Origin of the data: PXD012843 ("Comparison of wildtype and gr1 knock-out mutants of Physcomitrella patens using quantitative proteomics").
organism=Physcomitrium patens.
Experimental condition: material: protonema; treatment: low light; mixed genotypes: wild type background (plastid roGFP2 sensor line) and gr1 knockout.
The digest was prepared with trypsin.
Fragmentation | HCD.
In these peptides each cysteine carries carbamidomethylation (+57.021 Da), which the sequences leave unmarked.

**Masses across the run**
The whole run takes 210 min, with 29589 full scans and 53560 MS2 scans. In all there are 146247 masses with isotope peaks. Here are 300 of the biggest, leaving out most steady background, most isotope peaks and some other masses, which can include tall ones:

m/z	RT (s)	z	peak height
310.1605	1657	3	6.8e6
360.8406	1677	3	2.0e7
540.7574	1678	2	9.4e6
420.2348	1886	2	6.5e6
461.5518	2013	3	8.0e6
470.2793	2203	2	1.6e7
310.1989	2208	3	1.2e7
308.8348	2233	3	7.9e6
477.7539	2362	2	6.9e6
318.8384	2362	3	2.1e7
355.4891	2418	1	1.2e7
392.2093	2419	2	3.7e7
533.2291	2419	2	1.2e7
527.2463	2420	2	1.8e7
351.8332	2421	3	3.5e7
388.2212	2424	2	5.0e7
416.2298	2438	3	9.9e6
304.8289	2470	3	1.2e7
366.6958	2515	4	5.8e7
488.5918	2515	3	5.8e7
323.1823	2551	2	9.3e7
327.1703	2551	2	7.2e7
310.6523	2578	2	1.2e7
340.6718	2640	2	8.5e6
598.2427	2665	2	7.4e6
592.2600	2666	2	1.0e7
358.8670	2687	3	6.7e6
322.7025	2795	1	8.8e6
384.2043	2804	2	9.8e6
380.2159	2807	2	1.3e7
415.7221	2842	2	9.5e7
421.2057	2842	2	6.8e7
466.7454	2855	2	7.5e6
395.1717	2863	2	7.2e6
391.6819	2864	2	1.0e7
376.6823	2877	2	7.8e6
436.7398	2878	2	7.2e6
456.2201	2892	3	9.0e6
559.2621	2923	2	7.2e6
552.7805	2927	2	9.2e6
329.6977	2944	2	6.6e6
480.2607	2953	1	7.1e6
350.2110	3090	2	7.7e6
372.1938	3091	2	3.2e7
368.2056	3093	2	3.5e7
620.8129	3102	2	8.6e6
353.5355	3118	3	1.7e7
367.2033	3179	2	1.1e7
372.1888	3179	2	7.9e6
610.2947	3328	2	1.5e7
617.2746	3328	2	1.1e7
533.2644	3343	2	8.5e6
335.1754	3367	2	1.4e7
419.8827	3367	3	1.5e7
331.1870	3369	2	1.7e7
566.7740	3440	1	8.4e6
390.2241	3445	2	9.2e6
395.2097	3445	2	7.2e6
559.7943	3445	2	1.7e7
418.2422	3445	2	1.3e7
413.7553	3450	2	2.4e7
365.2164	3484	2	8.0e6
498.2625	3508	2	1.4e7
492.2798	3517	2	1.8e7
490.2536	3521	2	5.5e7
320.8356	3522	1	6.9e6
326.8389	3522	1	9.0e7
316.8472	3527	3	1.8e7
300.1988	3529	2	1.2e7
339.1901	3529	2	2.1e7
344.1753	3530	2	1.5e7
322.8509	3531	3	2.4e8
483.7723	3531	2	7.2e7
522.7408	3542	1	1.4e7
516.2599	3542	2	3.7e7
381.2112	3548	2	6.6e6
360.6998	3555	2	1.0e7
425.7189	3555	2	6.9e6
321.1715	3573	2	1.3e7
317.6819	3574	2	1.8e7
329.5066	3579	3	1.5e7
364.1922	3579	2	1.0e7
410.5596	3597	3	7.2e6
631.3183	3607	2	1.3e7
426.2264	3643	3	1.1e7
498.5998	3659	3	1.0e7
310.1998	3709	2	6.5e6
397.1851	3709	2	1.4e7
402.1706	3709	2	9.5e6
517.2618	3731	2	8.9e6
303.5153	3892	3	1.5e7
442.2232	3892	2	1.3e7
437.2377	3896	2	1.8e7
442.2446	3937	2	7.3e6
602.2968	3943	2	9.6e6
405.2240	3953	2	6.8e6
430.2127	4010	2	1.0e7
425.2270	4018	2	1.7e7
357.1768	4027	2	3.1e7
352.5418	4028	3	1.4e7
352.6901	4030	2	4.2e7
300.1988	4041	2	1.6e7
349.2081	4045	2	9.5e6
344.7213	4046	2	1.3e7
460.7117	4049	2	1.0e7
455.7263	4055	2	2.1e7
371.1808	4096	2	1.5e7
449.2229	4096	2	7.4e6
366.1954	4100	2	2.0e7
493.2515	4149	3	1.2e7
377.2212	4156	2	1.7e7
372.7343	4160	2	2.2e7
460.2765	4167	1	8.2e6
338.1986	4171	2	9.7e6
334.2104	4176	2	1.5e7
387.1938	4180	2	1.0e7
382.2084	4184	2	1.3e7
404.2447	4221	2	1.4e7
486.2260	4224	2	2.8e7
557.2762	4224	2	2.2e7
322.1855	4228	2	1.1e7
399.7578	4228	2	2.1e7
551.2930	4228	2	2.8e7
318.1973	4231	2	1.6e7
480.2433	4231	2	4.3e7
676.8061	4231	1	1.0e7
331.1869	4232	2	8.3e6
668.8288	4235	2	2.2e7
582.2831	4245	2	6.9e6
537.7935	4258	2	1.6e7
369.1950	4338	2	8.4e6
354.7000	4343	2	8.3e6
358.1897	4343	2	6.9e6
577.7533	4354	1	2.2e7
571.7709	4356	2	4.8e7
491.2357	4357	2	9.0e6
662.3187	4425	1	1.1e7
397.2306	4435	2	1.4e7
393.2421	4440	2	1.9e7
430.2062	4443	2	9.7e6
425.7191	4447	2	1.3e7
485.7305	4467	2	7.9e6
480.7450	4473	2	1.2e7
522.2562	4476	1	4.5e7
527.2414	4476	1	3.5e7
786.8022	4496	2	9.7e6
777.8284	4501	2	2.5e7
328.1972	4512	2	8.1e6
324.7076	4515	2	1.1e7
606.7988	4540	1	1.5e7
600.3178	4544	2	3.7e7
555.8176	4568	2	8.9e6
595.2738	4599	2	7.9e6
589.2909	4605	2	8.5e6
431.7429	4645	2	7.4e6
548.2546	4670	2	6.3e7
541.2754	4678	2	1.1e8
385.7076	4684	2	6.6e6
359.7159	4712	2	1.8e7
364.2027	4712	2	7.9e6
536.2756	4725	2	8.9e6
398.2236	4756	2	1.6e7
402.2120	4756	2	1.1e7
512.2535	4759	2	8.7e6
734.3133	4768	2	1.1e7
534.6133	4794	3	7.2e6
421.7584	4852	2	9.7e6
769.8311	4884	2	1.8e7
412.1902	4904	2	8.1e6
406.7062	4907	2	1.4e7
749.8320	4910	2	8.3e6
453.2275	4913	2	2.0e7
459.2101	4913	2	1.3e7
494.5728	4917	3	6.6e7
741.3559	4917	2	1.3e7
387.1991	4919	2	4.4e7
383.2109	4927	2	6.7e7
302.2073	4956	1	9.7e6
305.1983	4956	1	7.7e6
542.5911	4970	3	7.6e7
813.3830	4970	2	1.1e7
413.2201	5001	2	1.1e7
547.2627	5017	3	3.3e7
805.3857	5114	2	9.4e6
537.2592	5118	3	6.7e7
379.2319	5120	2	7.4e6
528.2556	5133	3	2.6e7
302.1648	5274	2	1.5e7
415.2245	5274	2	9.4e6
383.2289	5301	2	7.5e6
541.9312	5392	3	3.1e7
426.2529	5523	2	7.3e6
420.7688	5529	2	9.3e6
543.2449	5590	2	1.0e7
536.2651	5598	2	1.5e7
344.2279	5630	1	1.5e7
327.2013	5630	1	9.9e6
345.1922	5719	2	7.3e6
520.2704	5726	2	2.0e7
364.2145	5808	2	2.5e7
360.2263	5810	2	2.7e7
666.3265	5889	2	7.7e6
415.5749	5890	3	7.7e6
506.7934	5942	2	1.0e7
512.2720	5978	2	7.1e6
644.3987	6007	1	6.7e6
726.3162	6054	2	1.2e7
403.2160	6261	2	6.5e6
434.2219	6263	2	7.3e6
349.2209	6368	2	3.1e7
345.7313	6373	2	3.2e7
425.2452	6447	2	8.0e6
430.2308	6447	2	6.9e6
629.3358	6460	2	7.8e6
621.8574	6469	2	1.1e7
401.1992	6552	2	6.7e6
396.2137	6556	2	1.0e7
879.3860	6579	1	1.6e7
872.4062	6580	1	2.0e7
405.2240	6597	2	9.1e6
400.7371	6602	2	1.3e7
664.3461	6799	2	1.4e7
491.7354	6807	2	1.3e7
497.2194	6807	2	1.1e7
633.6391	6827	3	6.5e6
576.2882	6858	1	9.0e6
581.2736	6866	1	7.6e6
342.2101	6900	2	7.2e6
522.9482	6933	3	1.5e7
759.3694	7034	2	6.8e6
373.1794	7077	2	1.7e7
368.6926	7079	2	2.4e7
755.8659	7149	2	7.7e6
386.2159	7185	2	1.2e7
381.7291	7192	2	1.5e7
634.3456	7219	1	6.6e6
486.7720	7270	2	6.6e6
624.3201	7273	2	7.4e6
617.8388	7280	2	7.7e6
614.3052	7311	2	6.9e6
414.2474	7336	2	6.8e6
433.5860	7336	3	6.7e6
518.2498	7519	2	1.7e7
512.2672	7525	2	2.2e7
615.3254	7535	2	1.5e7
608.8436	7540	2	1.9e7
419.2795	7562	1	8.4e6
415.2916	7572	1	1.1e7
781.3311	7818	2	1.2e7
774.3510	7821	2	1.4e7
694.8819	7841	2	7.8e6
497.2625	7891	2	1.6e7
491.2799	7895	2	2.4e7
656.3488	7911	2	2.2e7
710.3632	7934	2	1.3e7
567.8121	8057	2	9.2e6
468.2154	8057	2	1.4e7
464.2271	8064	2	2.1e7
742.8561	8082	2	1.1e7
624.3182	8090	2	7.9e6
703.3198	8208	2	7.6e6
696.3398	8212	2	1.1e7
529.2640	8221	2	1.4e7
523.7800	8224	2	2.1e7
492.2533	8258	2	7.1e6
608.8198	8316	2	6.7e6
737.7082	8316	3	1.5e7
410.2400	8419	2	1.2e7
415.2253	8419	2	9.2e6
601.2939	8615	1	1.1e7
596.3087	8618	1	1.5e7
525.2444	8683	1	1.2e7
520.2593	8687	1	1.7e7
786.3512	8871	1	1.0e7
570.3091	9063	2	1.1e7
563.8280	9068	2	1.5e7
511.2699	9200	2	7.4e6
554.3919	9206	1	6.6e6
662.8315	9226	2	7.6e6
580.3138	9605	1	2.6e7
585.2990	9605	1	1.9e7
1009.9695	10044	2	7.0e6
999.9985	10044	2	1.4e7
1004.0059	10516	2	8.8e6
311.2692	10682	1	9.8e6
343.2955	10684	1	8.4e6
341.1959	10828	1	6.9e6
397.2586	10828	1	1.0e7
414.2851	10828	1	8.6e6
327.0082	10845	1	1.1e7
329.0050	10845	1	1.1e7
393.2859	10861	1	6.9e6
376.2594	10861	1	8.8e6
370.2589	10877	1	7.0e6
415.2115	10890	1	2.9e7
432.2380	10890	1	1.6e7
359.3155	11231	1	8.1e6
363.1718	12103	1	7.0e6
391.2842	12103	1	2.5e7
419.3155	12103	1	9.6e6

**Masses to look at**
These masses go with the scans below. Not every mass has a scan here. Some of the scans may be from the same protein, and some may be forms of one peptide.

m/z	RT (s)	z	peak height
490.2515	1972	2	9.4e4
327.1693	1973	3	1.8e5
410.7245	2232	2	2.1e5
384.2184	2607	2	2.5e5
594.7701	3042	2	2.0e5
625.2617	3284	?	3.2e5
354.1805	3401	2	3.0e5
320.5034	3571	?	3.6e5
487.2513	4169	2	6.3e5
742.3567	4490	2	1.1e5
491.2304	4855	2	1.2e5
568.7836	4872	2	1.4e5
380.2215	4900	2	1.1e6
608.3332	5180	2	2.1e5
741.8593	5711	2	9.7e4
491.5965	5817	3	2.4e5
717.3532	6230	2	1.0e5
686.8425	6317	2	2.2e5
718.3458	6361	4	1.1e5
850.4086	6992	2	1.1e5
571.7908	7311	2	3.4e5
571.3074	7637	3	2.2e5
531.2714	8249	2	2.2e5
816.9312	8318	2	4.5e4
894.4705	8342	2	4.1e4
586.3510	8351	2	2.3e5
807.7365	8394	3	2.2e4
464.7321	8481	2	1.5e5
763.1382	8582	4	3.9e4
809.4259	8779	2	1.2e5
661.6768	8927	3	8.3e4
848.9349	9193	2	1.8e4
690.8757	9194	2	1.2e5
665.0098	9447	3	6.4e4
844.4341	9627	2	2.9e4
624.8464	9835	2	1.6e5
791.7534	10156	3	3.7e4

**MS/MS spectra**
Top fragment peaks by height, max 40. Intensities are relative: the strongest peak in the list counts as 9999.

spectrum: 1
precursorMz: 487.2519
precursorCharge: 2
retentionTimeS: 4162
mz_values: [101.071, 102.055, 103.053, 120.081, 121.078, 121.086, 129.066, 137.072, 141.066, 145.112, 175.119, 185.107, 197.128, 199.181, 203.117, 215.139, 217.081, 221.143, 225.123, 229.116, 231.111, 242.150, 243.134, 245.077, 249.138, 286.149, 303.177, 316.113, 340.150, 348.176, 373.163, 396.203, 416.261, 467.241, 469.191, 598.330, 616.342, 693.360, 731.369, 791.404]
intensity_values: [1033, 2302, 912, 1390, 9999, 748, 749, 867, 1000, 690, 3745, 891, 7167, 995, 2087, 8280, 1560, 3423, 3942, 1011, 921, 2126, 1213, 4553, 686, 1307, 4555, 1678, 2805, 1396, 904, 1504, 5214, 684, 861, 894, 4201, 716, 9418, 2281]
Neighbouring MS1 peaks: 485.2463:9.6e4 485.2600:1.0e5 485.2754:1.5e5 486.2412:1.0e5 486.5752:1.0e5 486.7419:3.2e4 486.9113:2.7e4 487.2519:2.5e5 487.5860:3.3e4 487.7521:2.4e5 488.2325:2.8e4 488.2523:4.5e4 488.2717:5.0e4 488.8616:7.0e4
Annotated peaks: 175.119 is y1 +R, 303.177 is y2 +Q, 416.261 is y3 +L, 616.342 is y5 +EA, 731.369 is y6 +D, 243.134 is b2 +EL, 286.149 is y2-NH3, 598.330 is y5-H2O, 225.123 is b2-H2O, 340.150 is b3-H2O, 469.191 is b4-H2O, 102.055 is a1, 215.139 is a2, 217.081 is int. DE-CO, 229.116 is int. LD, 242.150 is int. LQ, 245.077 is int. DE, 316.113 is int. DEA, 101.071 is Q immonium
Shortlist:
1. ELDEALQR | 99%
Protein: phosphoenolpyruvate carboxylase (LOC112292080, A9SIV3)

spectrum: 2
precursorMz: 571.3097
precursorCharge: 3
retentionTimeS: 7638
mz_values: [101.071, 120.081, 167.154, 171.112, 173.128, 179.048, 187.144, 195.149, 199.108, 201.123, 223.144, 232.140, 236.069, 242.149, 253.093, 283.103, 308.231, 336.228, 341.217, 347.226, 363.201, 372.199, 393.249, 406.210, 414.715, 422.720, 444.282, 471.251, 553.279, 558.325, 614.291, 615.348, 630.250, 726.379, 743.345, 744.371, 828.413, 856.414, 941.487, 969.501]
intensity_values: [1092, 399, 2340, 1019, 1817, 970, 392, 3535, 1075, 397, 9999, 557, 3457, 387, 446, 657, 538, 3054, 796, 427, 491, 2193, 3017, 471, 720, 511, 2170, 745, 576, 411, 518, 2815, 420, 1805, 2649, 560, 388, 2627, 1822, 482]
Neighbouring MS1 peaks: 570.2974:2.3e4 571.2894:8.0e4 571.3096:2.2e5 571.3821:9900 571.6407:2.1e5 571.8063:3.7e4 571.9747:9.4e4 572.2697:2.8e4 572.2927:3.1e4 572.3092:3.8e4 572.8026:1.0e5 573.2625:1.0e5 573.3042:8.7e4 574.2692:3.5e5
Annotated peaks: 347.226 is y3 +SLK, 444.282 is y4 +P, 558.325 is y5 +N, 615.348 is y6 +G, 372.199 is y7++ +Q, 614.291 is b5, 743.345 is b6 +E, 856.414 is b7 +I, 969.501 is b8 +L, 726.379 is y7-NH3, 363.201 is y7-H2O++, 187.144 is a2, 101.071 is Q immonium, 120.081 is F immonium
Shortlist:
1. ITFHDEILQGNPSLK | 90%
Protein: phosphoenolpyruvate carboxylase (LOC112292080, A9SIV3)

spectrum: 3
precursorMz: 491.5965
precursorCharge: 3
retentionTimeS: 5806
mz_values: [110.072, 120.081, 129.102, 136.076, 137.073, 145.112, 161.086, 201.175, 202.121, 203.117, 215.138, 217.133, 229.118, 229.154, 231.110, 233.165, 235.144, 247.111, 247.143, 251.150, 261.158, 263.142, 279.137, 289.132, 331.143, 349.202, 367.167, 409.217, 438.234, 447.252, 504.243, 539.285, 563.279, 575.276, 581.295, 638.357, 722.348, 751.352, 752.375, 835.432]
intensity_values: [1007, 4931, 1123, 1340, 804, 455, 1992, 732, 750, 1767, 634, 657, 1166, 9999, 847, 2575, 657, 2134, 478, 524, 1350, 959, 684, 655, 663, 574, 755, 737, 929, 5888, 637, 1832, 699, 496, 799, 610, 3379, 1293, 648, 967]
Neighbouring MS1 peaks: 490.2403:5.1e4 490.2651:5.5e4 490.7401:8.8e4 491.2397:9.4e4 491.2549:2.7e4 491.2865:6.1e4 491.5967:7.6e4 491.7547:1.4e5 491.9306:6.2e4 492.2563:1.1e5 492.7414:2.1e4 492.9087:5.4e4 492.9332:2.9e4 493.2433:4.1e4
Annotated peaks: 438.234 is y4, 539.285 is y5 +T, 638.357 is y6 +V, 409.217 is b4, 722.348 is b7 +PSE, 835.432 is b8 +I, 129.102 is y1-H2O, 110.072 is H immonium, 136.076 is Y immonium
Shortlist:
1. TGLHPSEIVTGYAK | 90%
Protein: CCT-theta (LOC112292691, A9U1I5)

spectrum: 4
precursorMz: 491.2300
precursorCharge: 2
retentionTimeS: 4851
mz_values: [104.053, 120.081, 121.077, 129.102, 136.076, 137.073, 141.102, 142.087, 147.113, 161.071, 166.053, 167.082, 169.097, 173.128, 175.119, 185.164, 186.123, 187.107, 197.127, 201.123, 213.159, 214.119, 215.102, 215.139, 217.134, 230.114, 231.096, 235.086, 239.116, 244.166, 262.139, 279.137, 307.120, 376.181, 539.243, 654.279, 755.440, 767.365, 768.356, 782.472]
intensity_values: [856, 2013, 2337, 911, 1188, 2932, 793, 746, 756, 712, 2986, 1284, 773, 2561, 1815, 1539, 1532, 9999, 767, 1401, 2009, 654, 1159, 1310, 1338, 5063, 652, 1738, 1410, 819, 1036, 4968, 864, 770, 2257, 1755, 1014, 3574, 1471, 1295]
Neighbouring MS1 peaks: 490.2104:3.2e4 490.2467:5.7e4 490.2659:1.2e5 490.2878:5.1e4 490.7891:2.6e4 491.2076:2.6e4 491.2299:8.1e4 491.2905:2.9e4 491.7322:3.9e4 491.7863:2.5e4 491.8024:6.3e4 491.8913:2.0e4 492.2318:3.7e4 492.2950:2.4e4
Annotated peaks: 147.113 is y1 +K, 262.139 is y2 +D, 376.181 is y3 +N, 539.243 is y4 +Y, 654.279 is y5 +D, 767.365 is y6 +L, 215.102 is b2 +DV, 129.102 is y1-H2O, 187.107 is a2, 136.076 is Y immonium
Shortlist:
1. DVLDYNDK | 99%
Protein: eIF-4F 25 kDa subunit (LOC112289123, A9S0E0)

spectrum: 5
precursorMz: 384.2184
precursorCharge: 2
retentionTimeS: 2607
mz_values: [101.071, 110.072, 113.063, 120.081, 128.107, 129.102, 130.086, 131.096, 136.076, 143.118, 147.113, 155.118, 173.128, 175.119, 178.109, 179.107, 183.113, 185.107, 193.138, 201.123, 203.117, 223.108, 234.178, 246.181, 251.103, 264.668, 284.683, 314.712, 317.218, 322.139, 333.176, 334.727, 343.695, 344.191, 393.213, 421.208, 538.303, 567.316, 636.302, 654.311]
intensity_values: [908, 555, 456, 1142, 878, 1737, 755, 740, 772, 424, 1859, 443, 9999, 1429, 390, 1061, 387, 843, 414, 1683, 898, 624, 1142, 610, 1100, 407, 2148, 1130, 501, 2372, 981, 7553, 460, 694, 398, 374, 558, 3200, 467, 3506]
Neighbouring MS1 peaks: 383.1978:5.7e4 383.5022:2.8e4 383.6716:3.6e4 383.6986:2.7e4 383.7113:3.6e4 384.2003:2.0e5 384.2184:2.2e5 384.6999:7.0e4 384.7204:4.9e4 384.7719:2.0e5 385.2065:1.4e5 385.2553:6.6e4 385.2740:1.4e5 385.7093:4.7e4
Annotated peaks: 147.113 is y1 +K, 246.181 is y2 +V, 317.218 is y3 +A, 567.316 is y5 +SY, 201.123 is b2 +TV, 129.102 is y1-H2O, 130.086 is y1-NH3, 183.113 is b2-H2O, 173.128 is a2, 322.139 is int. SYA, 421.208 is int. VSYA, 136.076 is Y immonium
Shortlist:
1. TVSYAVK | 90%
Protein: pyridoxal 5'-phosphate synthase (glutamine hydrolyzing) (LOC112278226, A9S7G3)

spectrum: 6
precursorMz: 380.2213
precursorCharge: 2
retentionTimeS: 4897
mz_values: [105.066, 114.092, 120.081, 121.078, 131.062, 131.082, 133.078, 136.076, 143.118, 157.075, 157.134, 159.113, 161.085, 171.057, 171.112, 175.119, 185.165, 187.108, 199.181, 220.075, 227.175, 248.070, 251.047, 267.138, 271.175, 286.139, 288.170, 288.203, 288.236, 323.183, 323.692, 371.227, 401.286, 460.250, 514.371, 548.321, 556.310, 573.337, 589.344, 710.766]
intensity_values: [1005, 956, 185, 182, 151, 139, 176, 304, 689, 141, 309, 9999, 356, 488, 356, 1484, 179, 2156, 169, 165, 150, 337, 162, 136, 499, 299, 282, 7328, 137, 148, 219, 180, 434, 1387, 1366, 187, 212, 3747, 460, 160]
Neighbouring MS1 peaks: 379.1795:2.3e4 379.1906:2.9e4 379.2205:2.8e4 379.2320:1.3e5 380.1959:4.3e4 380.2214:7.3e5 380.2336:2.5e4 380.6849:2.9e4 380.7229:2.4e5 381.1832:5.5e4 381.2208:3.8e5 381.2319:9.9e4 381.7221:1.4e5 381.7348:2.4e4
Annotated peaks: 175.119 is y1 +R, 288.203 is y2 +I, 460.250 is y4 +GD, 573.337 is y5 +L, 187.108 is b2 +SV, 271.175 is y2-NH3, 556.310 is y5-NH3, 159.113 is a2, 143.118 is int. LG-CO, 171.112 is int. LG, 286.139 is int. LGD
Shortlist:
1. SVLGDIR | 90%
Protein: pyridoxal 5'-phosphate synthase (glutamine hydrolyzing) (LOC112278226, A9S7G3)

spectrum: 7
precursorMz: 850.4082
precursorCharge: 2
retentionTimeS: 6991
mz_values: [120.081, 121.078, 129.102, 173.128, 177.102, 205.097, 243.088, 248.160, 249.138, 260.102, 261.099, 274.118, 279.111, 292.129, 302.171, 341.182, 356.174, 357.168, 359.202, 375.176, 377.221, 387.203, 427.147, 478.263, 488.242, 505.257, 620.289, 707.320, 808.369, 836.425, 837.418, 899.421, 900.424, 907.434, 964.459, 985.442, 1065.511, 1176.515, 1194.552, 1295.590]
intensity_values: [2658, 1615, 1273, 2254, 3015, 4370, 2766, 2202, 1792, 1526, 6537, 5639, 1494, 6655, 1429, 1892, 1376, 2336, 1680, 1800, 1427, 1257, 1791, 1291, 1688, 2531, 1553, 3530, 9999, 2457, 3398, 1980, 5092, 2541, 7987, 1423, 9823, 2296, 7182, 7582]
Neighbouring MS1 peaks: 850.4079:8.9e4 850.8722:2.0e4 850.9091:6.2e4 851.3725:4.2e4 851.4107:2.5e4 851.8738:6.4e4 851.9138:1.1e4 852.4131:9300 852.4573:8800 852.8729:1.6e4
Annotated peaks: 248.160 is y2 +TK, 505.257 is y4 +EQ, 620.289 is y5 +D, 707.320 is y6 +S, 808.369 is y7 +T, 907.434 is y8 +V, 964.459 is y9 +G, 1065.511 is y10 +T, 1194.552 is y11 +E, 1295.590 is y12 +T, 205.097 is b2 +GF, 292.129 is b3 +S, 129.102 is y1-H2O, 274.118 is b3-H2O, 387.203 is b4-H2O, 177.102 is a2, 302.171 is int. SLT, 120.081 is F immonium
Shortlist:
1. GFSLTETGVTSDEQTK | 99%
Protein: EF-hand domain-containing protein (LOC112279966, A0A2K1KT83)

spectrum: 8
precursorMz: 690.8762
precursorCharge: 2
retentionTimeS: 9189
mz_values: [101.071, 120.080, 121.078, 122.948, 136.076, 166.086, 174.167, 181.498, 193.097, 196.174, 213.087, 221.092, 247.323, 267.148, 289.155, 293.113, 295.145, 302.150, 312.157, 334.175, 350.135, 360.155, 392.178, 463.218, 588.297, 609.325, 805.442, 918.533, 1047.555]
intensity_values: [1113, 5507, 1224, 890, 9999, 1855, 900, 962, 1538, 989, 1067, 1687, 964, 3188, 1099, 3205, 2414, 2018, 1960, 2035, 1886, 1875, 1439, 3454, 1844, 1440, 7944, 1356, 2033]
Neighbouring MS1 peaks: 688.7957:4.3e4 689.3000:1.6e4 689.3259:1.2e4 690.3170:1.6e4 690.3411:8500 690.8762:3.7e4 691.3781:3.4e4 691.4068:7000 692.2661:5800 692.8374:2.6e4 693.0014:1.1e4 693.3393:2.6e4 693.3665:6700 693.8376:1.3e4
Annotated peaks: 609.325 is y5, 805.442 is y7 +PV, 918.533 is y8 +I, 1047.555 is y9 +E, 334.175 is b3 +LGY, 463.218 is b4 +E, 193.097 is int. GY-CO, 221.092 is int. GY, 293.113 is int. YE, 312.157 is int. PVD, 350.135 is int. GYE, 392.178 is int. DYL, 588.297 is int. PVDYL, 136.076 is Y immonium
Shortlist:
1. LGYEIPVDYLAK | 90%
Protein: Proteasome subunit alpha type (LOC112276305, A9SPF1)

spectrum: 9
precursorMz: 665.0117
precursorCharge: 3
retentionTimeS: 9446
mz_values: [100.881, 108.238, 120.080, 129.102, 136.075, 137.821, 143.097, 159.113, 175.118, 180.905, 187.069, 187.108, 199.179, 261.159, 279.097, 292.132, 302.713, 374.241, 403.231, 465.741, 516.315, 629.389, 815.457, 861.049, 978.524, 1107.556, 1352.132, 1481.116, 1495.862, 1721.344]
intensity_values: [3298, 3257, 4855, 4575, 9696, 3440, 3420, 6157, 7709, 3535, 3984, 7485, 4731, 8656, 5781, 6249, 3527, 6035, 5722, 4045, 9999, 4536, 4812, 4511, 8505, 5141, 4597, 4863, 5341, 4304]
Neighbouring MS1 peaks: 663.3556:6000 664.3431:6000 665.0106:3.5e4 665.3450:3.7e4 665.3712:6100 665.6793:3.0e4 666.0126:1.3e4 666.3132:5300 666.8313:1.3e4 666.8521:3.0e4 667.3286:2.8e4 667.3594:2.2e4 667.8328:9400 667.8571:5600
Annotated peaks: 175.118 is y1 +R, 403.231 is y3 +LD, 516.315 is y4 +L, 629.389 is y5 +L, 815.457 is y7 +DA, 978.524 is y8 +Y, 1107.556 is y9 +E, 187.108 is b2 +VS, 159.113 is a2, 187.069 is int. DA, 279.097 is int. YD, 136.075 is Y immonium
Shortlist:
1. VSDDDKLIEYDALLLDR | 99%
Protein: phosphoenolpyruvate carboxylase (LOC112292080, A9SIV3)

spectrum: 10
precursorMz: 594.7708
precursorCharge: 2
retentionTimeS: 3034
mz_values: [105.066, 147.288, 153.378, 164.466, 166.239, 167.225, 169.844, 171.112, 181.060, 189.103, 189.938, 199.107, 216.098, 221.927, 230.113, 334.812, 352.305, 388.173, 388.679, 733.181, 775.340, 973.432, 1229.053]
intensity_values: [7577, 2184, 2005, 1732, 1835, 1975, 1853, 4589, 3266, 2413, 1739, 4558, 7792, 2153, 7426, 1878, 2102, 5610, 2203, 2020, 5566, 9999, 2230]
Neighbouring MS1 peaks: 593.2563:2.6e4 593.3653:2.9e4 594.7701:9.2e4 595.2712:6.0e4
Annotated peaks: 775.340 is y6, 388.173 is y6++, 973.432 is y8 +PT, 216.098 is b2 +SQ
Shortlist:
1. SQPTPQDEMR | 50%
Protein: phosphoenolpyruvate carboxylase (LOC112292080, A9SIV3), if the peptide is right

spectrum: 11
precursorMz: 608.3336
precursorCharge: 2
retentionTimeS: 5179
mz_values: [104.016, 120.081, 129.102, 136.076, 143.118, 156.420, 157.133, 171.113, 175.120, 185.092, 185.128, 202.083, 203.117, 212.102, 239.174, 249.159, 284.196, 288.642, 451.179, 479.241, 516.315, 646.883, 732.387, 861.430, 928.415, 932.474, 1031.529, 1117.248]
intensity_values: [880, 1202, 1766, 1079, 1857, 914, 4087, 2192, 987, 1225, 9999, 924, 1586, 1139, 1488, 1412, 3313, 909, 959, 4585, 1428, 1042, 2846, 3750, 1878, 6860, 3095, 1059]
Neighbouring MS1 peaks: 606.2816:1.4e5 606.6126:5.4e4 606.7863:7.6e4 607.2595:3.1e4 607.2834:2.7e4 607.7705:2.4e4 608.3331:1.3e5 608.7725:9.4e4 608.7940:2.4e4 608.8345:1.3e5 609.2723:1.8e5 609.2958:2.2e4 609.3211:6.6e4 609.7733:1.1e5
Annotated peaks: 516.315 is y5, 732.387 is y7 +SE, 861.430 is y8 +E, 932.474 is y9 +A, 1031.529 is y10 +V, 185.128 is b2 +IA, 284.196 is b3 +V, 129.102 is y1-H2O, 157.133 is a2, 143.118 is int. AV-CO, 171.113 is int. AV
Shortlist:
1. IAVAESEAANLK | 90%
Protein: Chalcone-flavonone isomerase family protein (LOC112287290, A0A7I4EZ31)

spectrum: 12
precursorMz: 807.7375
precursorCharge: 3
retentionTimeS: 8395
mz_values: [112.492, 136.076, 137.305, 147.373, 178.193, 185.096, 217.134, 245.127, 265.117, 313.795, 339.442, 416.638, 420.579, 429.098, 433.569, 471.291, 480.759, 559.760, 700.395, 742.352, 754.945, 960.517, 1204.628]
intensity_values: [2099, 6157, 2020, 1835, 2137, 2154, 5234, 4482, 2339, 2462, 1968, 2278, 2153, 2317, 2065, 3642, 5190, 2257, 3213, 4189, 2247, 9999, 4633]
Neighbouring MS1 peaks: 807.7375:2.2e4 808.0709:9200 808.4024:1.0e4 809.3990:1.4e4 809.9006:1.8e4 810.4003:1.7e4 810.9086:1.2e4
Annotated peaks: 471.291 is y5, 700.395 is y7 +QT, 960.517 is y9 +PY, 480.759 is y9++, 1204.628 is y11 +PF, 742.352 is b7, 217.134 is int. PF-CO, 245.127 is int. PF, 136.076 is Y immonium
Shortlist:
1. SHPSYGIPSYGAPFPYQTPGAVK | 60%
Protein: Uncharacterized protein (LOC112276042, A0A2K1II50), if the peptide is right

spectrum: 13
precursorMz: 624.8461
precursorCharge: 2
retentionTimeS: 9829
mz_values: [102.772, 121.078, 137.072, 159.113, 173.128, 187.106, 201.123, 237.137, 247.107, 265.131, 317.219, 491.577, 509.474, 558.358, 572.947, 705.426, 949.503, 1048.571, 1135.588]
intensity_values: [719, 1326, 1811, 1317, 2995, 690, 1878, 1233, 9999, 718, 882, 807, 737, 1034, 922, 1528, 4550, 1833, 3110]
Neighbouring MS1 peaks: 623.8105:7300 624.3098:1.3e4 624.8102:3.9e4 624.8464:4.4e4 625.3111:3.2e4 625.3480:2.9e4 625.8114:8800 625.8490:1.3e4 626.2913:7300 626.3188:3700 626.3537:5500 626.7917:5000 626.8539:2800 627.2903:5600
Annotated peaks: 317.219 is y3 +GIK, 558.358 is y5 +LQ, 705.426 is y6 +F, 949.503 is y8 +DE, 1048.571 is y9 +V, 1135.588 is y10 +S, 201.123 is b2 +IS, 173.128 is a2, 159.113 is int. SV-CO, 187.106 is int. SV
Shortlist:
1. ISVDEFLQGIK | 99%
Protein: EF-hand domain-containing protein (LOC112279966, A0A2K1KT83)

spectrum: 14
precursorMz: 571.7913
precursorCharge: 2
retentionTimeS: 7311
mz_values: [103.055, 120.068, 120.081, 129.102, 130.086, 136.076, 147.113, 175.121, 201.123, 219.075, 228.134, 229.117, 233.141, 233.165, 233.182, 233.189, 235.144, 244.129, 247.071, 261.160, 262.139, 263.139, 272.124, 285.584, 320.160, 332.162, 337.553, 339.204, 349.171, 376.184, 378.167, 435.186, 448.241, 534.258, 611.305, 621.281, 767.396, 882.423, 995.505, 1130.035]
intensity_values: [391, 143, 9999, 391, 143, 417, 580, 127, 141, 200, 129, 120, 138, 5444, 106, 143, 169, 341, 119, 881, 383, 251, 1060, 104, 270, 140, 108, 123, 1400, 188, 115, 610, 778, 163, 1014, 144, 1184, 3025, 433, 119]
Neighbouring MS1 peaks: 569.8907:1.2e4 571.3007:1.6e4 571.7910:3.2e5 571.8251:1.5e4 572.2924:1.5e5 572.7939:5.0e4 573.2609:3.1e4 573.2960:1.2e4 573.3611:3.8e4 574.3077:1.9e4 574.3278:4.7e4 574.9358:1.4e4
Annotated peaks: 147.113 is y1 +K, 262.139 is y2 +D, 349.171 is y3 +S, 448.241 is y4 +V, 611.305 is y5 +Y, 767.396 is y7 +GV, 882.423 is y8 +D, 995.505 is y9 +L, 261.160 is b2 +FL, 376.184 is b3 +D, 129.102 is y1-H2O, 130.086 is y1-NH3, 244.129 is y2-H2O, 233.165 is a2, 201.123 is int. LD-CO, 229.117 is int. LD, 235.144 is int. VY-CO, 263.139 is int. VY, 272.124 is int. DGV, 320.160 is int. GVY, 435.186 is int. DGVY, 120.081 is F immonium, 136.076 is Y immonium
Shortlist:
1. FLDGVYVSDK | 99%
Protein: a variant or close relative of Large ribosomal subunit protein uL6 alpha-beta domain-containing protein (LOC112291916, A9SHH6)

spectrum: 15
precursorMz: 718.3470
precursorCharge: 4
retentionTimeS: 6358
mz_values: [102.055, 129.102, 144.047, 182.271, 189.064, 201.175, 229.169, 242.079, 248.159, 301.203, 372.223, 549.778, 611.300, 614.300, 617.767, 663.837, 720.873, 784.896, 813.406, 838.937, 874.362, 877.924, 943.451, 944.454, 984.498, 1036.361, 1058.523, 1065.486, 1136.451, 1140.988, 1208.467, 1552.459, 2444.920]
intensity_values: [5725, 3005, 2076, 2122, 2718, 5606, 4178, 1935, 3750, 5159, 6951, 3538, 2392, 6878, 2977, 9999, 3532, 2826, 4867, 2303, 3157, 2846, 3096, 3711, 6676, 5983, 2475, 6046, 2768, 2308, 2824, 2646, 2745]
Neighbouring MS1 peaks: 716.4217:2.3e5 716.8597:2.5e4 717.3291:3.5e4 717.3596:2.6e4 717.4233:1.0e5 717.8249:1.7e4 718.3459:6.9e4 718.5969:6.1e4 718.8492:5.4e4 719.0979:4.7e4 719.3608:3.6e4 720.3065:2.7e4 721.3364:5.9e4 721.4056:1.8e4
Annotated peaks: 248.159 is y2 +TK, 984.498 is y9, 549.778 is y10++ +N, 614.300 is y11++ +E, 663.837 is y12++ +V, 784.896 is y14++ +EI, 813.406 is y15++ +G, 877.924 is y16++ +E, 874.362 is b8, 129.102 is y1-H2O, 102.055 is E immonium
Shortlist:
1. LDDSKGEELEEGEIVENPADRPAETK | 90%
Protein: eIF-4F 25 kDa subunit (LOC112289123, A9S0E0)

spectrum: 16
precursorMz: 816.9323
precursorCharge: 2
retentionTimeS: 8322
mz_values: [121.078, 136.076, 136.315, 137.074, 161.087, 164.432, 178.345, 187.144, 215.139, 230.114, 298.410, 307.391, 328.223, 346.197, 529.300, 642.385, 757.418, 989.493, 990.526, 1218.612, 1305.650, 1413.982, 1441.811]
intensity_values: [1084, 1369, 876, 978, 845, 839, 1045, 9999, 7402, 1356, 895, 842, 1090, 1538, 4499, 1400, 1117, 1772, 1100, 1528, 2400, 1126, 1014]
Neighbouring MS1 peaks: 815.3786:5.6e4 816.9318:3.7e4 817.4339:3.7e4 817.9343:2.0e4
Annotated peaks: 529.300 is y5, 642.385 is y6 +L, 757.418 is y7 +D, 989.493 is y9 +TM, 1218.612 is y11 +TQ, 1305.650 is y12 +S, 215.139 is b2 +TI, 328.223 is b3 +L, 187.144 is a2, 230.114 is int. TQ
Shortlist:
1. TILSTQTMDLPEGVK | 99%
Protein: a variant or close relative of Large ribosomal subunit protein uL6 alpha-beta domain-containing protein (LOC112291916, A9SHH6)

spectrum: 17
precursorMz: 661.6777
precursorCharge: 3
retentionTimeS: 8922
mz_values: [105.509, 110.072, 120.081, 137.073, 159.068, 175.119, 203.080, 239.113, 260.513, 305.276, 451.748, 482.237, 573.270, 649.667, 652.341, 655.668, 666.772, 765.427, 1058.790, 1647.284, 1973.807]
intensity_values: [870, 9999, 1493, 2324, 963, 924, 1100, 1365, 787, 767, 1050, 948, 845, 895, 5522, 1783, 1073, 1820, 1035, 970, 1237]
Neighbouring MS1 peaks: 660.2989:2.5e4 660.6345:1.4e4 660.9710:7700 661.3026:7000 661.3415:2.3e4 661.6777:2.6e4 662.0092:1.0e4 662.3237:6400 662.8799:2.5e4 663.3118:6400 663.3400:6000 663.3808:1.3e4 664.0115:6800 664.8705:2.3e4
Annotated peaks: 175.119 is y1 +R, 482.237 is y4 +GSY, 652.341 is y6 +GI, 765.427 is y7 +L, 451.748 is y8++ +H, 239.113 is b2 +HT, 655.668 is parent-NH3+++, 110.072 is H immonium
Shortlist:
1. HTDVIDAITNHLGIGSYR via the M+1 peak | 90%
Protein: phosphoenolpyruvate carboxylase (LOC112292080, A9SIV3)

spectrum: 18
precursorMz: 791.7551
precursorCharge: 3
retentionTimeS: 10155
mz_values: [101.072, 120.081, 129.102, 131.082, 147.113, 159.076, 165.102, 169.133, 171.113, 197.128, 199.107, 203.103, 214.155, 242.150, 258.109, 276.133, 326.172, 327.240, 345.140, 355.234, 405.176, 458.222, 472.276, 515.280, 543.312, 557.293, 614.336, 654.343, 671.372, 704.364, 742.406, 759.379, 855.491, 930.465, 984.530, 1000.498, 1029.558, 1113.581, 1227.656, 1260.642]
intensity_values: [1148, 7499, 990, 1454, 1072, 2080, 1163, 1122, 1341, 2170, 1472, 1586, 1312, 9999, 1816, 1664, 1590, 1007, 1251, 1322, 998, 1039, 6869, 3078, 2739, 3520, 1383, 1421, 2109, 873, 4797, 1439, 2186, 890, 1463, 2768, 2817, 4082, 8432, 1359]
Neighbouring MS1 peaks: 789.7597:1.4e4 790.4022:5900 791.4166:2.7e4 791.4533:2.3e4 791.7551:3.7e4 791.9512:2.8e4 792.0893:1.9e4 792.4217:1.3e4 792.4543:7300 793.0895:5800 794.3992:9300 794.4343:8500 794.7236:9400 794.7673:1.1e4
Annotated peaks: 147.113 is y1 +K, 472.276 is y4 +PVE, 543.312 is y5 +A, 671.372 is y6 +Q, 742.406 is y7 +A, 855.491 is y8 +L, 984.530 is y9 +E, 159.076 is b2 +SA, 345.140 is b4 +AD, 458.222 is b5 +L, 557.293 is b6 +V, 1000.498 is b10, 1113.581 is b11 +L, 1260.642 is b12 +F, 759.379 is b14++ +QE, 129.102 is y1-H2O, 654.343 is y6-NH3, 131.082 is a2, 169.133 is int. PV-CO, 197.128 is int. PV, 258.109 is int. QE, 276.133 is int. FQ, 326.172 is int. PVE, 405.176 is int. FQE, 101.072 is Q immonium, 120.081 is F immonium
Shortlist:
1. SAADLVKDEALFQELAQAPVEK via the M+1 peak | 99%
Protein: Chalcone-flavonone isomerase family protein (LOC112287290, A0A7I4EZ31)

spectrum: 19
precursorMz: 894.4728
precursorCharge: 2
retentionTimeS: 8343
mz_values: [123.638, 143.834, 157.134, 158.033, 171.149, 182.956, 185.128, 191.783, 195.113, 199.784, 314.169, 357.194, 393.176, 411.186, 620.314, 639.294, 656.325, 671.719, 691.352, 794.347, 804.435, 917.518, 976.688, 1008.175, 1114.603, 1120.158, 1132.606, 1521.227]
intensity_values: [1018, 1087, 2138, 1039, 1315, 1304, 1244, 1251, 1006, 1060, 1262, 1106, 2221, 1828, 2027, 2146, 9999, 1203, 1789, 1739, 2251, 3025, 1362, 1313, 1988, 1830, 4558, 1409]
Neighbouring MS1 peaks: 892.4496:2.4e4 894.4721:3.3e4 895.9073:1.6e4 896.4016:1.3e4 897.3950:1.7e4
Annotated peaks: 656.325 is y6, 620.314 is b7, 691.352 is b8 +A, 804.435 is b9 +I, 917.518 is b10 +L, 1132.606 is b12 +SQ, 639.294 is y6-NH3, 1114.603 is b12-H2O, 157.134 is int. LA-CO, 185.128 is int. LA, 195.113 is int. PP, 411.186 is int. PPDT
Shortlist:
1. GGGPTHLAILSQPPDTIN | 90%
Protein: phosphoenolpyruvate carboxylase (LOC112292080, A9SIV3)

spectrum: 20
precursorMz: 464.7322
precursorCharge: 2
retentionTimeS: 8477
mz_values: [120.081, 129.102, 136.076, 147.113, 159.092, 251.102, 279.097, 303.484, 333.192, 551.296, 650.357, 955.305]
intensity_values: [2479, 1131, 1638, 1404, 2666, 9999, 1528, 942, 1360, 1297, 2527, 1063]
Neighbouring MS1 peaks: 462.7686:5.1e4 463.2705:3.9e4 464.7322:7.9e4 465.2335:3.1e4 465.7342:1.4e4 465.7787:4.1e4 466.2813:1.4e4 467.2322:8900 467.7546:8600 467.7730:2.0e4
Annotated peaks: 147.113 is y1 +K, 551.296 is y4 +TRM[Oxidation], 650.357 is y5 +V, 279.097 is b2 +DY, 129.102 is y1-H2O, 251.102 is a2, 136.076 is Y immonium
Shortlist:
1. DYVTRM[Oxidation]K | 40%
2. DYVAFWK | 35%

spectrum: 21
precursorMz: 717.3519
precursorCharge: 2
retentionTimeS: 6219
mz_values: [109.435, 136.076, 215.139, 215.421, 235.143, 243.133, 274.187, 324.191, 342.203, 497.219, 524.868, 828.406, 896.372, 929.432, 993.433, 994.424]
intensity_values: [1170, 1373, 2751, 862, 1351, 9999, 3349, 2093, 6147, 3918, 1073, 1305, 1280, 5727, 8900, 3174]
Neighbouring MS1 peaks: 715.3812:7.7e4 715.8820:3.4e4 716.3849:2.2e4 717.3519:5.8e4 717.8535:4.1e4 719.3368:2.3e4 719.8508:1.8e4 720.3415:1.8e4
Annotated peaks: 274.187 is y2 +VR, 896.372 is y8, 993.433 is y9 +P, 497.219 is y9++, 243.133 is b2 +EL, 342.203 is b3 +V, 929.432 is y9-CH4SO, 324.191 is b3-H2O, 215.139 is a2
Shortlist:
1. ELVVPGSDTM[Oxidation]DVR | 90%
Protein: CCT-theta (LOC112292691, A9U1I5)

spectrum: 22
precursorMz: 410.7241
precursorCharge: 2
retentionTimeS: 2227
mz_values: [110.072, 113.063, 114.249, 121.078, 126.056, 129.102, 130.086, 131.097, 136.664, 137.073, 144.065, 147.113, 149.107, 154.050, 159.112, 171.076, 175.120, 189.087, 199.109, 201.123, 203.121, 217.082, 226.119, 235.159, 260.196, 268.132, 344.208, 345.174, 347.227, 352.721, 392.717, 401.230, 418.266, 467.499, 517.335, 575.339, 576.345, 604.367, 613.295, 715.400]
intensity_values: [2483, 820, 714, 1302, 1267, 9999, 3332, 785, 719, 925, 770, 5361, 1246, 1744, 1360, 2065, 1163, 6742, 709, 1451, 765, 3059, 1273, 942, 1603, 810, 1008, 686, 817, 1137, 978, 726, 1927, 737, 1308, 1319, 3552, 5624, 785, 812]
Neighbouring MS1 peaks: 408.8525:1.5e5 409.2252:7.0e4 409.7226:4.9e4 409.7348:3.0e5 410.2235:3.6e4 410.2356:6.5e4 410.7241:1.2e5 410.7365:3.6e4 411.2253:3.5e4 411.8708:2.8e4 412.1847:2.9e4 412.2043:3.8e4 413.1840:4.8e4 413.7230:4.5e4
Annotated peaks: 147.113 is y1 +K, 260.196 is y2 +I, 418.266 is y4 +GT, 517.335 is y5 +V, 604.367 is y6 +S, 217.082 is b2 +SE, 129.102 is y1-H2O, 130.086 is y1-NH3, 201.123 is y4-NH3++, 715.400 is y7-H2O, 189.087 is a2, 345.174 is int. SVGT
Shortlist:
1. SESVGTIK | 98%
Protein: CCT-theta (LOC112292691, A9U1I5)

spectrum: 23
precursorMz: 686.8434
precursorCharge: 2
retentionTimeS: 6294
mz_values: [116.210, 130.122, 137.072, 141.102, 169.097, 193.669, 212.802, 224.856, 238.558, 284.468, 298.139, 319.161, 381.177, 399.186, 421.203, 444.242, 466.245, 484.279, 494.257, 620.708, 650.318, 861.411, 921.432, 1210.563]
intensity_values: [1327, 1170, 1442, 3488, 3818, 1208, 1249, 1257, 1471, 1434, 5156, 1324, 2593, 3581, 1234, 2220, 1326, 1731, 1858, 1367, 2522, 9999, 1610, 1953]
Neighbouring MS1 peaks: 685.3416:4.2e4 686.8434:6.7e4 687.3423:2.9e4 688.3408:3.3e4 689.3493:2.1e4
Annotated peaks: 319.161 is y3 +GDK, 650.318 is y6 +PSF, 861.411 is y8 +PN, 169.097 is b2 +PA, 298.139 is b3 +E, 399.186 is b4 +T, 381.177 is b4-H2O, 494.257 is b5-H2O, 141.102 is a2
Shortlist:
1. PAETIPNPSFGDK | 99%
Protein: Uncharacterized protein (LOC112276042, A0A2K1II50)

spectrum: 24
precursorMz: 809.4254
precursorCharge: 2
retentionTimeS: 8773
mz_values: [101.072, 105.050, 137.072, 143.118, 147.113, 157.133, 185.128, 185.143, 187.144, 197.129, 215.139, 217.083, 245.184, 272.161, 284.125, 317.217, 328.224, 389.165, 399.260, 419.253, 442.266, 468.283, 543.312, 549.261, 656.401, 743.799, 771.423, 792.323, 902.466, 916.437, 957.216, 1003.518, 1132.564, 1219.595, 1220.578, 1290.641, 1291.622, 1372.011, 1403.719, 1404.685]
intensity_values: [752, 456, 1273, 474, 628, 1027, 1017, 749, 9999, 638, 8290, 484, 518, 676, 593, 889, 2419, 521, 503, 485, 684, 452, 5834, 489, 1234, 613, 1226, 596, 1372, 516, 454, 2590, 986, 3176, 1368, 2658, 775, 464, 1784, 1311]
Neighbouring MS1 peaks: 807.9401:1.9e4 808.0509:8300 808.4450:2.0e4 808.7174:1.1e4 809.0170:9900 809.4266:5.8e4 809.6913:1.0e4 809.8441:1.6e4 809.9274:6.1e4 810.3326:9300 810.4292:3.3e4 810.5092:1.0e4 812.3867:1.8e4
Annotated peaks: 147.113 is y1 +K, 317.217 is y3 +GI, 543.312 is y5 +PE, 656.401 is y6 +L, 771.423 is y7 +D, 902.466 is y8 +M, 1003.518 is y9 +T, 1132.564 is y10 +E, 1219.595 is y11 +S, 1290.641 is y12 +A, 1403.719 is y13 +L, 215.139 is b2 +TI, 328.224 is b3 +L, 399.260 is b4 +A, 197.129 is b2-H2O, 468.283 is b5-H2O, 187.144 is a2, 157.133 is int. LA-CO, 185.128 is int. LA, 217.083 is int. SE, 272.161 is int. LAS, 284.125 is int. PEG, 389.165 is int. ASET
Shortlist:
1. TILASETMDLPEGIK | 99%
Protein: Large ribosomal subunit protein uL6 alpha-beta domain-containing protein (LOC112291916, A9SHH6)

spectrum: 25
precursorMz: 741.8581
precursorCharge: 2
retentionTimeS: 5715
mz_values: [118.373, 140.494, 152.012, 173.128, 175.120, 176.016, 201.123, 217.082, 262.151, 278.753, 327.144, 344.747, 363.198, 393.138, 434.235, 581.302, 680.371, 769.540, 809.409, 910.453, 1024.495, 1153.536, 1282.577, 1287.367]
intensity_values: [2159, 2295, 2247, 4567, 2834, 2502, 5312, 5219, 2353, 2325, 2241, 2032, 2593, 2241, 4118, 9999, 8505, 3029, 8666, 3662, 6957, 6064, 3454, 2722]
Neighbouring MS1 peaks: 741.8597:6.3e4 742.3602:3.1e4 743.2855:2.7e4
Annotated peaks: 175.120 is y1 +R, 262.151 is y2 +S, 363.198 is y3 +T, 434.235 is y4 +A, 581.302 is y5 +F, 680.371 is y6 +V, 809.409 is y7 +E, 910.453 is y8 +T, 1024.495 is y9 +N, 1153.536 is y10 +E, 1282.577 is y11 +E, 201.123 is b2 +IS, 173.128 is a2, 217.082 is int. SE
Shortlist:
1. ISEENTEVFATSR | 99%
Protein: SGT1-like protein (LOC112275288, A0A2K1IN92)

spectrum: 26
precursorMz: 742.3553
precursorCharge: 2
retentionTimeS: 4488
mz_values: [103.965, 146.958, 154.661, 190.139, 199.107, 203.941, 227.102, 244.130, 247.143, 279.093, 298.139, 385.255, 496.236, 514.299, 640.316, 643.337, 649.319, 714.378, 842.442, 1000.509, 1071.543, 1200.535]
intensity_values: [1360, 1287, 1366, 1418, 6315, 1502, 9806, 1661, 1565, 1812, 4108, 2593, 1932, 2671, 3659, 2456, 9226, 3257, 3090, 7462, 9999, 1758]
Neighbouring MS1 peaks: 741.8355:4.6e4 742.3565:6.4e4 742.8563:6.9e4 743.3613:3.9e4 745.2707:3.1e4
Annotated peaks: 385.255 is y3 +PLR, 514.299 is y4 +E, 643.337 is y5 +E, 714.378 is y6 +A, 842.442 is y7 +Q, 1000.509 is y9 +GT, 1071.543 is y10 +A, 649.319 is y12++ +PE, 640.316 is y12-H2O++, 199.107 is int. PE-CO, 227.102 is int. PE, 298.139 is int. PEA
Shortlist:
1. ADPEAGTQAEEPLR | 99%
Protein: ABC transporter domain-containing protein (LOC112289703, A9S3Q7)

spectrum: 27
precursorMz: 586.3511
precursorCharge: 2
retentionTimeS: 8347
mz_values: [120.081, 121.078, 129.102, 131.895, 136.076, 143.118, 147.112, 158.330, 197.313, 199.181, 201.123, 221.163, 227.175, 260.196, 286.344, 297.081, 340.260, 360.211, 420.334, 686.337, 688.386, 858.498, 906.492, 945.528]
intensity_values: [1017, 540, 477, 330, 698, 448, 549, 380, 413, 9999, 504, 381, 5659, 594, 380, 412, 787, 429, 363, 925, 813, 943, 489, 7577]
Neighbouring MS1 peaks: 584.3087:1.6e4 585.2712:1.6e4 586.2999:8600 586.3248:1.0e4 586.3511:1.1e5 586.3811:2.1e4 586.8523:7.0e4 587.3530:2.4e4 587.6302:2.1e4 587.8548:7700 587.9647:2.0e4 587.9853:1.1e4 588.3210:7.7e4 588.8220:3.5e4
Annotated peaks: 147.112 is y1 +K, 260.196 is y2 +L, 688.386 is y6, 858.498 is y8 +GL, 945.528 is y9 +S, 227.175 is b2 +LI, 129.102 is y1-H2O, 199.181 is a2, 201.123 is int. IS
Shortlist:
1. LISGLEEAVLK | 99%
Protein: CCT-theta (LOC112292691, A9U1I5)

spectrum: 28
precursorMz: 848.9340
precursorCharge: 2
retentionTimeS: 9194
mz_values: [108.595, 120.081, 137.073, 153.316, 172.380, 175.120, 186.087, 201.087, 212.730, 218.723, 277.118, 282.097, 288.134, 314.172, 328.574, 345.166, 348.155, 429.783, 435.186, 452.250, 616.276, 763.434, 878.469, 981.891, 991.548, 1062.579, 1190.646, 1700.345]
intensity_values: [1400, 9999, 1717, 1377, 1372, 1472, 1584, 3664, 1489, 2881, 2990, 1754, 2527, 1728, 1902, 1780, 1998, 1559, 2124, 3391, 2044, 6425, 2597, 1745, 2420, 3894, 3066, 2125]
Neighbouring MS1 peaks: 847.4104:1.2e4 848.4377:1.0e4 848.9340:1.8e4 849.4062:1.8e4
Annotated peaks: 452.250 is y4, 763.434 is y7 +PTI, 878.469 is y8 +D, 991.548 is y9 +L, 1062.579 is y10 +A, 1190.646 is y12 +GA, 435.186 is b4, 288.134 is b3-H2O, 616.276 is b7-H2O, 201.087 is int. EA, 277.118 is int. FE, 348.155 is int. FEA, 120.081 is F immonium
Shortlist:
1. ASFEAGAALDPTISAFK via the M+1 peak | 90%
Protein: SGT1-like protein (LOC112275288, A0A2K1IN92)

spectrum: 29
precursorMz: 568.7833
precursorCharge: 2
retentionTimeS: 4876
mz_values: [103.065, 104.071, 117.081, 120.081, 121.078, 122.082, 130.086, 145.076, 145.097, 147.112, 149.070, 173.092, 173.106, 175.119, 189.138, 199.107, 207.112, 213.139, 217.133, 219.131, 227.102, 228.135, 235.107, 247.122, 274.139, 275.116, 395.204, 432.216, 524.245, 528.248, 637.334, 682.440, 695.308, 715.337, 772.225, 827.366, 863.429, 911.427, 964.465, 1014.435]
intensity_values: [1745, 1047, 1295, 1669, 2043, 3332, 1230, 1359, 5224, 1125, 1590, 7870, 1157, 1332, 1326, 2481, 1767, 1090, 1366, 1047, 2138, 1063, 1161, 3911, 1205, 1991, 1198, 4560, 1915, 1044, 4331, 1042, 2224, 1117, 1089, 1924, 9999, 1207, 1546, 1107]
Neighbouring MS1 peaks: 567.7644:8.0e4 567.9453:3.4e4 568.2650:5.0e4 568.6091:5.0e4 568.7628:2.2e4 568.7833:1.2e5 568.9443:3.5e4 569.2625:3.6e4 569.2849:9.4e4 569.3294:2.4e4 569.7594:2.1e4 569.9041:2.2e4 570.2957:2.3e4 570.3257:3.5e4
Annotated peaks: 175.119 is y1 +R, 395.204 is y3 +YG, 524.245 is y4 +E, 637.334 is y5 +L, 863.429 is y7 +PE, 432.216 is y7++, 964.465 is y8 +T, 173.092 is b2 +TA, 274.139 is b3 +T, 145.097 is a2, 199.107 is int. TP, 227.102 is int. PE
Shortlist:
1. TATPELEYGR | 99%
Protein: a variant or close relative of phosphoenolpyruvate carboxylase (LOC112292080, A9SIV3)

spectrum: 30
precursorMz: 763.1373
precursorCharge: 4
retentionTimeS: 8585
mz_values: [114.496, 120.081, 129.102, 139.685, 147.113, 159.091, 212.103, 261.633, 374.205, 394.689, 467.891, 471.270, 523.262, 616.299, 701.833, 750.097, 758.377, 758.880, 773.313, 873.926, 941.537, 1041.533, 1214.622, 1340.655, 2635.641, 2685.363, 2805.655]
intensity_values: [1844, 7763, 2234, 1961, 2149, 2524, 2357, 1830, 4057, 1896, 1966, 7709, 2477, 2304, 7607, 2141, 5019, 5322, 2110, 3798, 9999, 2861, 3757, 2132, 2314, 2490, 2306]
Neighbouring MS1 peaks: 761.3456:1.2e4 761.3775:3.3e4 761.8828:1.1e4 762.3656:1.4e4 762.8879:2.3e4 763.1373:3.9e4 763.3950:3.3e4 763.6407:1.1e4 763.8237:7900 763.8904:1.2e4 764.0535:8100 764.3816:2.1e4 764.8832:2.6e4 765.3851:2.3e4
Annotated peaks: 147.113 is y1 +K, 941.537 is y8, 471.270 is y8++, 1214.622 is y11 +SGE, 523.262 is b9++, 616.299 is b10++ +W, 701.833 is b12++ +GN, 758.377 is b13++ +L, 129.102 is y1-H2O, 758.880 is y14-NH3++, 873.926 is b15-NH3++, 212.103 is int. PN, 120.081 is F immonium, 159.091 is W immonium
Shortlist:
1. VSHLTHQQNWGNLFTASGEPNEEVLLK via the M+1 peak | 90%
Protein: EF-hand domain-containing protein (LOC112279966, A0A2K1KT83)

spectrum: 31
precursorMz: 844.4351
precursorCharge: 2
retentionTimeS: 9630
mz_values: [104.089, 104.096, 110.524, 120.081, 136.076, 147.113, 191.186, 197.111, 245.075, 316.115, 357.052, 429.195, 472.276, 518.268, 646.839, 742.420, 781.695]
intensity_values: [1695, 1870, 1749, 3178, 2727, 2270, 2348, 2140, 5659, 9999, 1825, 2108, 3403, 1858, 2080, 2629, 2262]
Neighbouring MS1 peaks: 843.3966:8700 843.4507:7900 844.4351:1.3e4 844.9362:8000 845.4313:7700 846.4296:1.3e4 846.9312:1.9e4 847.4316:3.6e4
Annotated peaks: 147.113 is y1 +K, 472.276 is y4 +PVE, 742.420 is y7 +AQA, 245.075 is b2 +DE, 316.115 is b3 +A, 429.195 is b4 +L, 120.081 is F immonium
Shortlist:
1. DEALFQELAQAPVEK | 90%
Protein: Chalcone-flavonone isomerase family protein (LOC112287290, A0A7I4EZ31)

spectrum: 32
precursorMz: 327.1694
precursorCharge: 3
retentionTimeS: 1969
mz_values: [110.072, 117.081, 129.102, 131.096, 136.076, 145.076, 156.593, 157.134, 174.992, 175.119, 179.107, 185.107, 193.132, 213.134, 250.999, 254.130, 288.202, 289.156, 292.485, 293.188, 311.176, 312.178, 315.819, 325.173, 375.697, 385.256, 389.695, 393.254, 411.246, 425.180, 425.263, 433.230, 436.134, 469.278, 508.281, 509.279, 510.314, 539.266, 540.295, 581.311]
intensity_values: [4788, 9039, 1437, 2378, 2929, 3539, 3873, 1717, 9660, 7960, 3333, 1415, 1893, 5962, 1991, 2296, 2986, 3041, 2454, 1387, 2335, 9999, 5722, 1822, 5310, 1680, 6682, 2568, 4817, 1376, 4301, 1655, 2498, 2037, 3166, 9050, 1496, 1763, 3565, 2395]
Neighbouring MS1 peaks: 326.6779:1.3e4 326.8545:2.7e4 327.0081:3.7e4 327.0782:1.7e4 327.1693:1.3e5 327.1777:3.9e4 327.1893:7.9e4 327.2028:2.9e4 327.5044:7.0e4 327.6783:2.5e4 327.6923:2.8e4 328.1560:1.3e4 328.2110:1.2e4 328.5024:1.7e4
Annotated peaks: 175.119 is y1 +R, 312.178 is y2 +H, 156.593 is y2++, 411.246 is y3 +V, 510.314 is y4 +V, 433.230 is y7++ +PEE, 289.156 is y7+++, 311.176 is y5-H2O++, 375.697 is y6-H2O++, 110.072 is H immonium
Shortlist:
1. NPEEVVHR | 98%
Protein: CCT-theta (LOC112292691, A9U1I5)

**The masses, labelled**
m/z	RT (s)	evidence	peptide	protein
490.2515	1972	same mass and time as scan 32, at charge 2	NPEEVVHR	CCT-theta (A9U1I5)
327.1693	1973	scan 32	NPEEVVHR	CCT-theta (A9U1I5)
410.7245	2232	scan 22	SESVGTIK	CCT-theta (A9U1I5)
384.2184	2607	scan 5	TVSYAVK	pyridoxal 5'-phosphate synthase (glutamine hydrolyzing) (A9S7G3)
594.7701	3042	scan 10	SQPTPQDEMR (uncertain)	phosphoenolpyruvate carboxylase (A9SIV3), if the peptide is right
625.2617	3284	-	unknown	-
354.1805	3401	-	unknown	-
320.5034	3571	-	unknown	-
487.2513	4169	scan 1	ELDEALQR	phosphoenolpyruvate carboxylase (A9SIV3)
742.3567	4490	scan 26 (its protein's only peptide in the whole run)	ADPEAGTQAEEPLR	ABC transporter domain-containing protein (A9S3Q7) (rests on one peptide)
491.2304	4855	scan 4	DVLDYNDK	eIF-4F 25 kDa subunit (A9S0E0)
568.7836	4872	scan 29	TATPELEYGR	a variant or close relative of phosphoenolpyruvate carboxylase (A9SIV3)
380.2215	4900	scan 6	SVLGDIR	pyridoxal 5'-phosphate synthase (glutamine hydrolyzing) (A9S7G3)
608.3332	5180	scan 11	IAVAESEAANLK	Chalcone-flavonone isomerase family protein (A0A7I4EZ31)
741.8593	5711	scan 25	ISEENTEVFATSR	SGT1-like protein (A0A2K1IN92)
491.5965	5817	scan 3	TGLHPSEIVTGYAK	CCT-theta (A9U1I5)
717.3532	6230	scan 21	ELVVPGSDTM[Oxidation]DVR	CCT-theta (A9U1I5)
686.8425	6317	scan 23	PAETIPNPSFGDK	Uncharacterized protein (A0A2K1II50)
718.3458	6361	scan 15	LDDSKGEELEEGEIVENPADRPAETK	eIF-4F 25 kDa subunit (A9S0E0)
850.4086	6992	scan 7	GFSLTETGVTSDEQTK	EF-hand domain-containing protein (A0A2K1KT83)
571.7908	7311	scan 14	FLDGVYVSDK	a variant or close relative of Large ribosomal subunit protein uL6 alpha-beta domain-containing protein (A9SHH6)
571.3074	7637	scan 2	ITFHDEILQGNPSLK	phosphoenolpyruvate carboxylase (A9SIV3)
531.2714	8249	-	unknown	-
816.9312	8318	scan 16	TILSTQTMDLPEGVK	a variant or close relative of Large ribosomal subunit protein uL6 alpha-beta domain-containing protein (A9SHH6)
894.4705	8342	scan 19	GGGPTHLAILSQPPDTIN	phosphoenolpyruvate carboxylase (A9SIV3)
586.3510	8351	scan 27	LISGLEEAVLK	CCT-theta (A9U1I5)
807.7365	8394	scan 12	SHPSYGIPSYGAPFPYQTPGAVK (uncertain)	Uncharacterized protein (A0A2K1II50), if the peptide is right
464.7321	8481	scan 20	DYVTRM[Oxidation]K (only a guess)	-
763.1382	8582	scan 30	VSHLTHQQNWGNLFTASGEPNEEVLLK via the M+1 peak	EF-hand domain-containing protein (A0A2K1KT83)
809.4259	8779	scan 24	TILASETMDLPEGIK	Large ribosomal subunit protein uL6 alpha-beta domain-containing protein (A9SHH6)
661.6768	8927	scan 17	HTDVIDAITNHLGIGSYR via the M+1 peak	phosphoenolpyruvate carboxylase (A9SIV3)
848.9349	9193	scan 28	ASFEAGAALDPTISAFK via the M+1 peak	SGT1-like protein (A0A2K1IN92)
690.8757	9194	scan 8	LGYEIPVDYLAK	Proteasome subunit alpha type (A9SPF1)
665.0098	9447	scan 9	VSDDDKLIEYDALLLDR	phosphoenolpyruvate carboxylase (A9SIV3)
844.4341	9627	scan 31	DEALFQELAQAPVEK	Chalcone-flavonone isomerase family protein (A0A7I4EZ31)
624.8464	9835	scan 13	ISVDEFLQGIK	EF-hand domain-containing protein (A0A2K1KT83)
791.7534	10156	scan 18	SAADLVKDEALFQELAQAPVEK via the M+1 peak	Chalcone-flavonone isomerase family protein (A0A7I4EZ31)

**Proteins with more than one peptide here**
- Scans 1, 2, 9, 17, 19 and 29: 6 peptides of phosphoenolpyruvate carboxylase (LOC112292080, A9SIV3) or of its close relatives. Scan 10 may belong here too.
- Scans 3, 21, 22, 27 and 32: 5 peptides of CCT-theta (LOC112292691, A9U1I5). These scans cover residues 22-32, 122-135, 147-167 and 230-237 of its 548 residues.
- Scans 4 and 15: 2 peptides of eIF-4F 25 kDa subunit (LOC112289123, A9S0E0). These scans cover residues 14-39 and 191-198 of its 220 residues.
- Scans 5 and 6: 2 peptides of pyridoxal 5'-phosphate synthase (glutamine hydrolyzing) (LOC112278226, A9S7G3). These scans cover residues 25-31 and 187-193 of its 314 residues.
- Scans 7, 13 and 30: 3 peptides of EF-hand domain-containing protein (LOC112279966, A0A2K1KT83). These scans cover residues 209-224, 301-327 and 382-392 of its 614 residues.
- Scans 11, 18 and 31: 3 peptides of Chalcone-flavonone isomerase family protein (LOC112287290, A0A7I4EZ31). These scans cover residues 192-213 and 283-294 of its 334 residues.
- Scans 14, 16 and 24: 3 peptides of Large ribosomal subunit protein uL6 alpha-beta domain-containing protein (LOC112291916, A9SHH6) or of its close relatives.
- Scans 25 and 28: 2 peptides of SGT1-like protein (LOC112275288, A0A2K1IN92). These scans cover residues 96-112 and 122-134 of its 385 residues.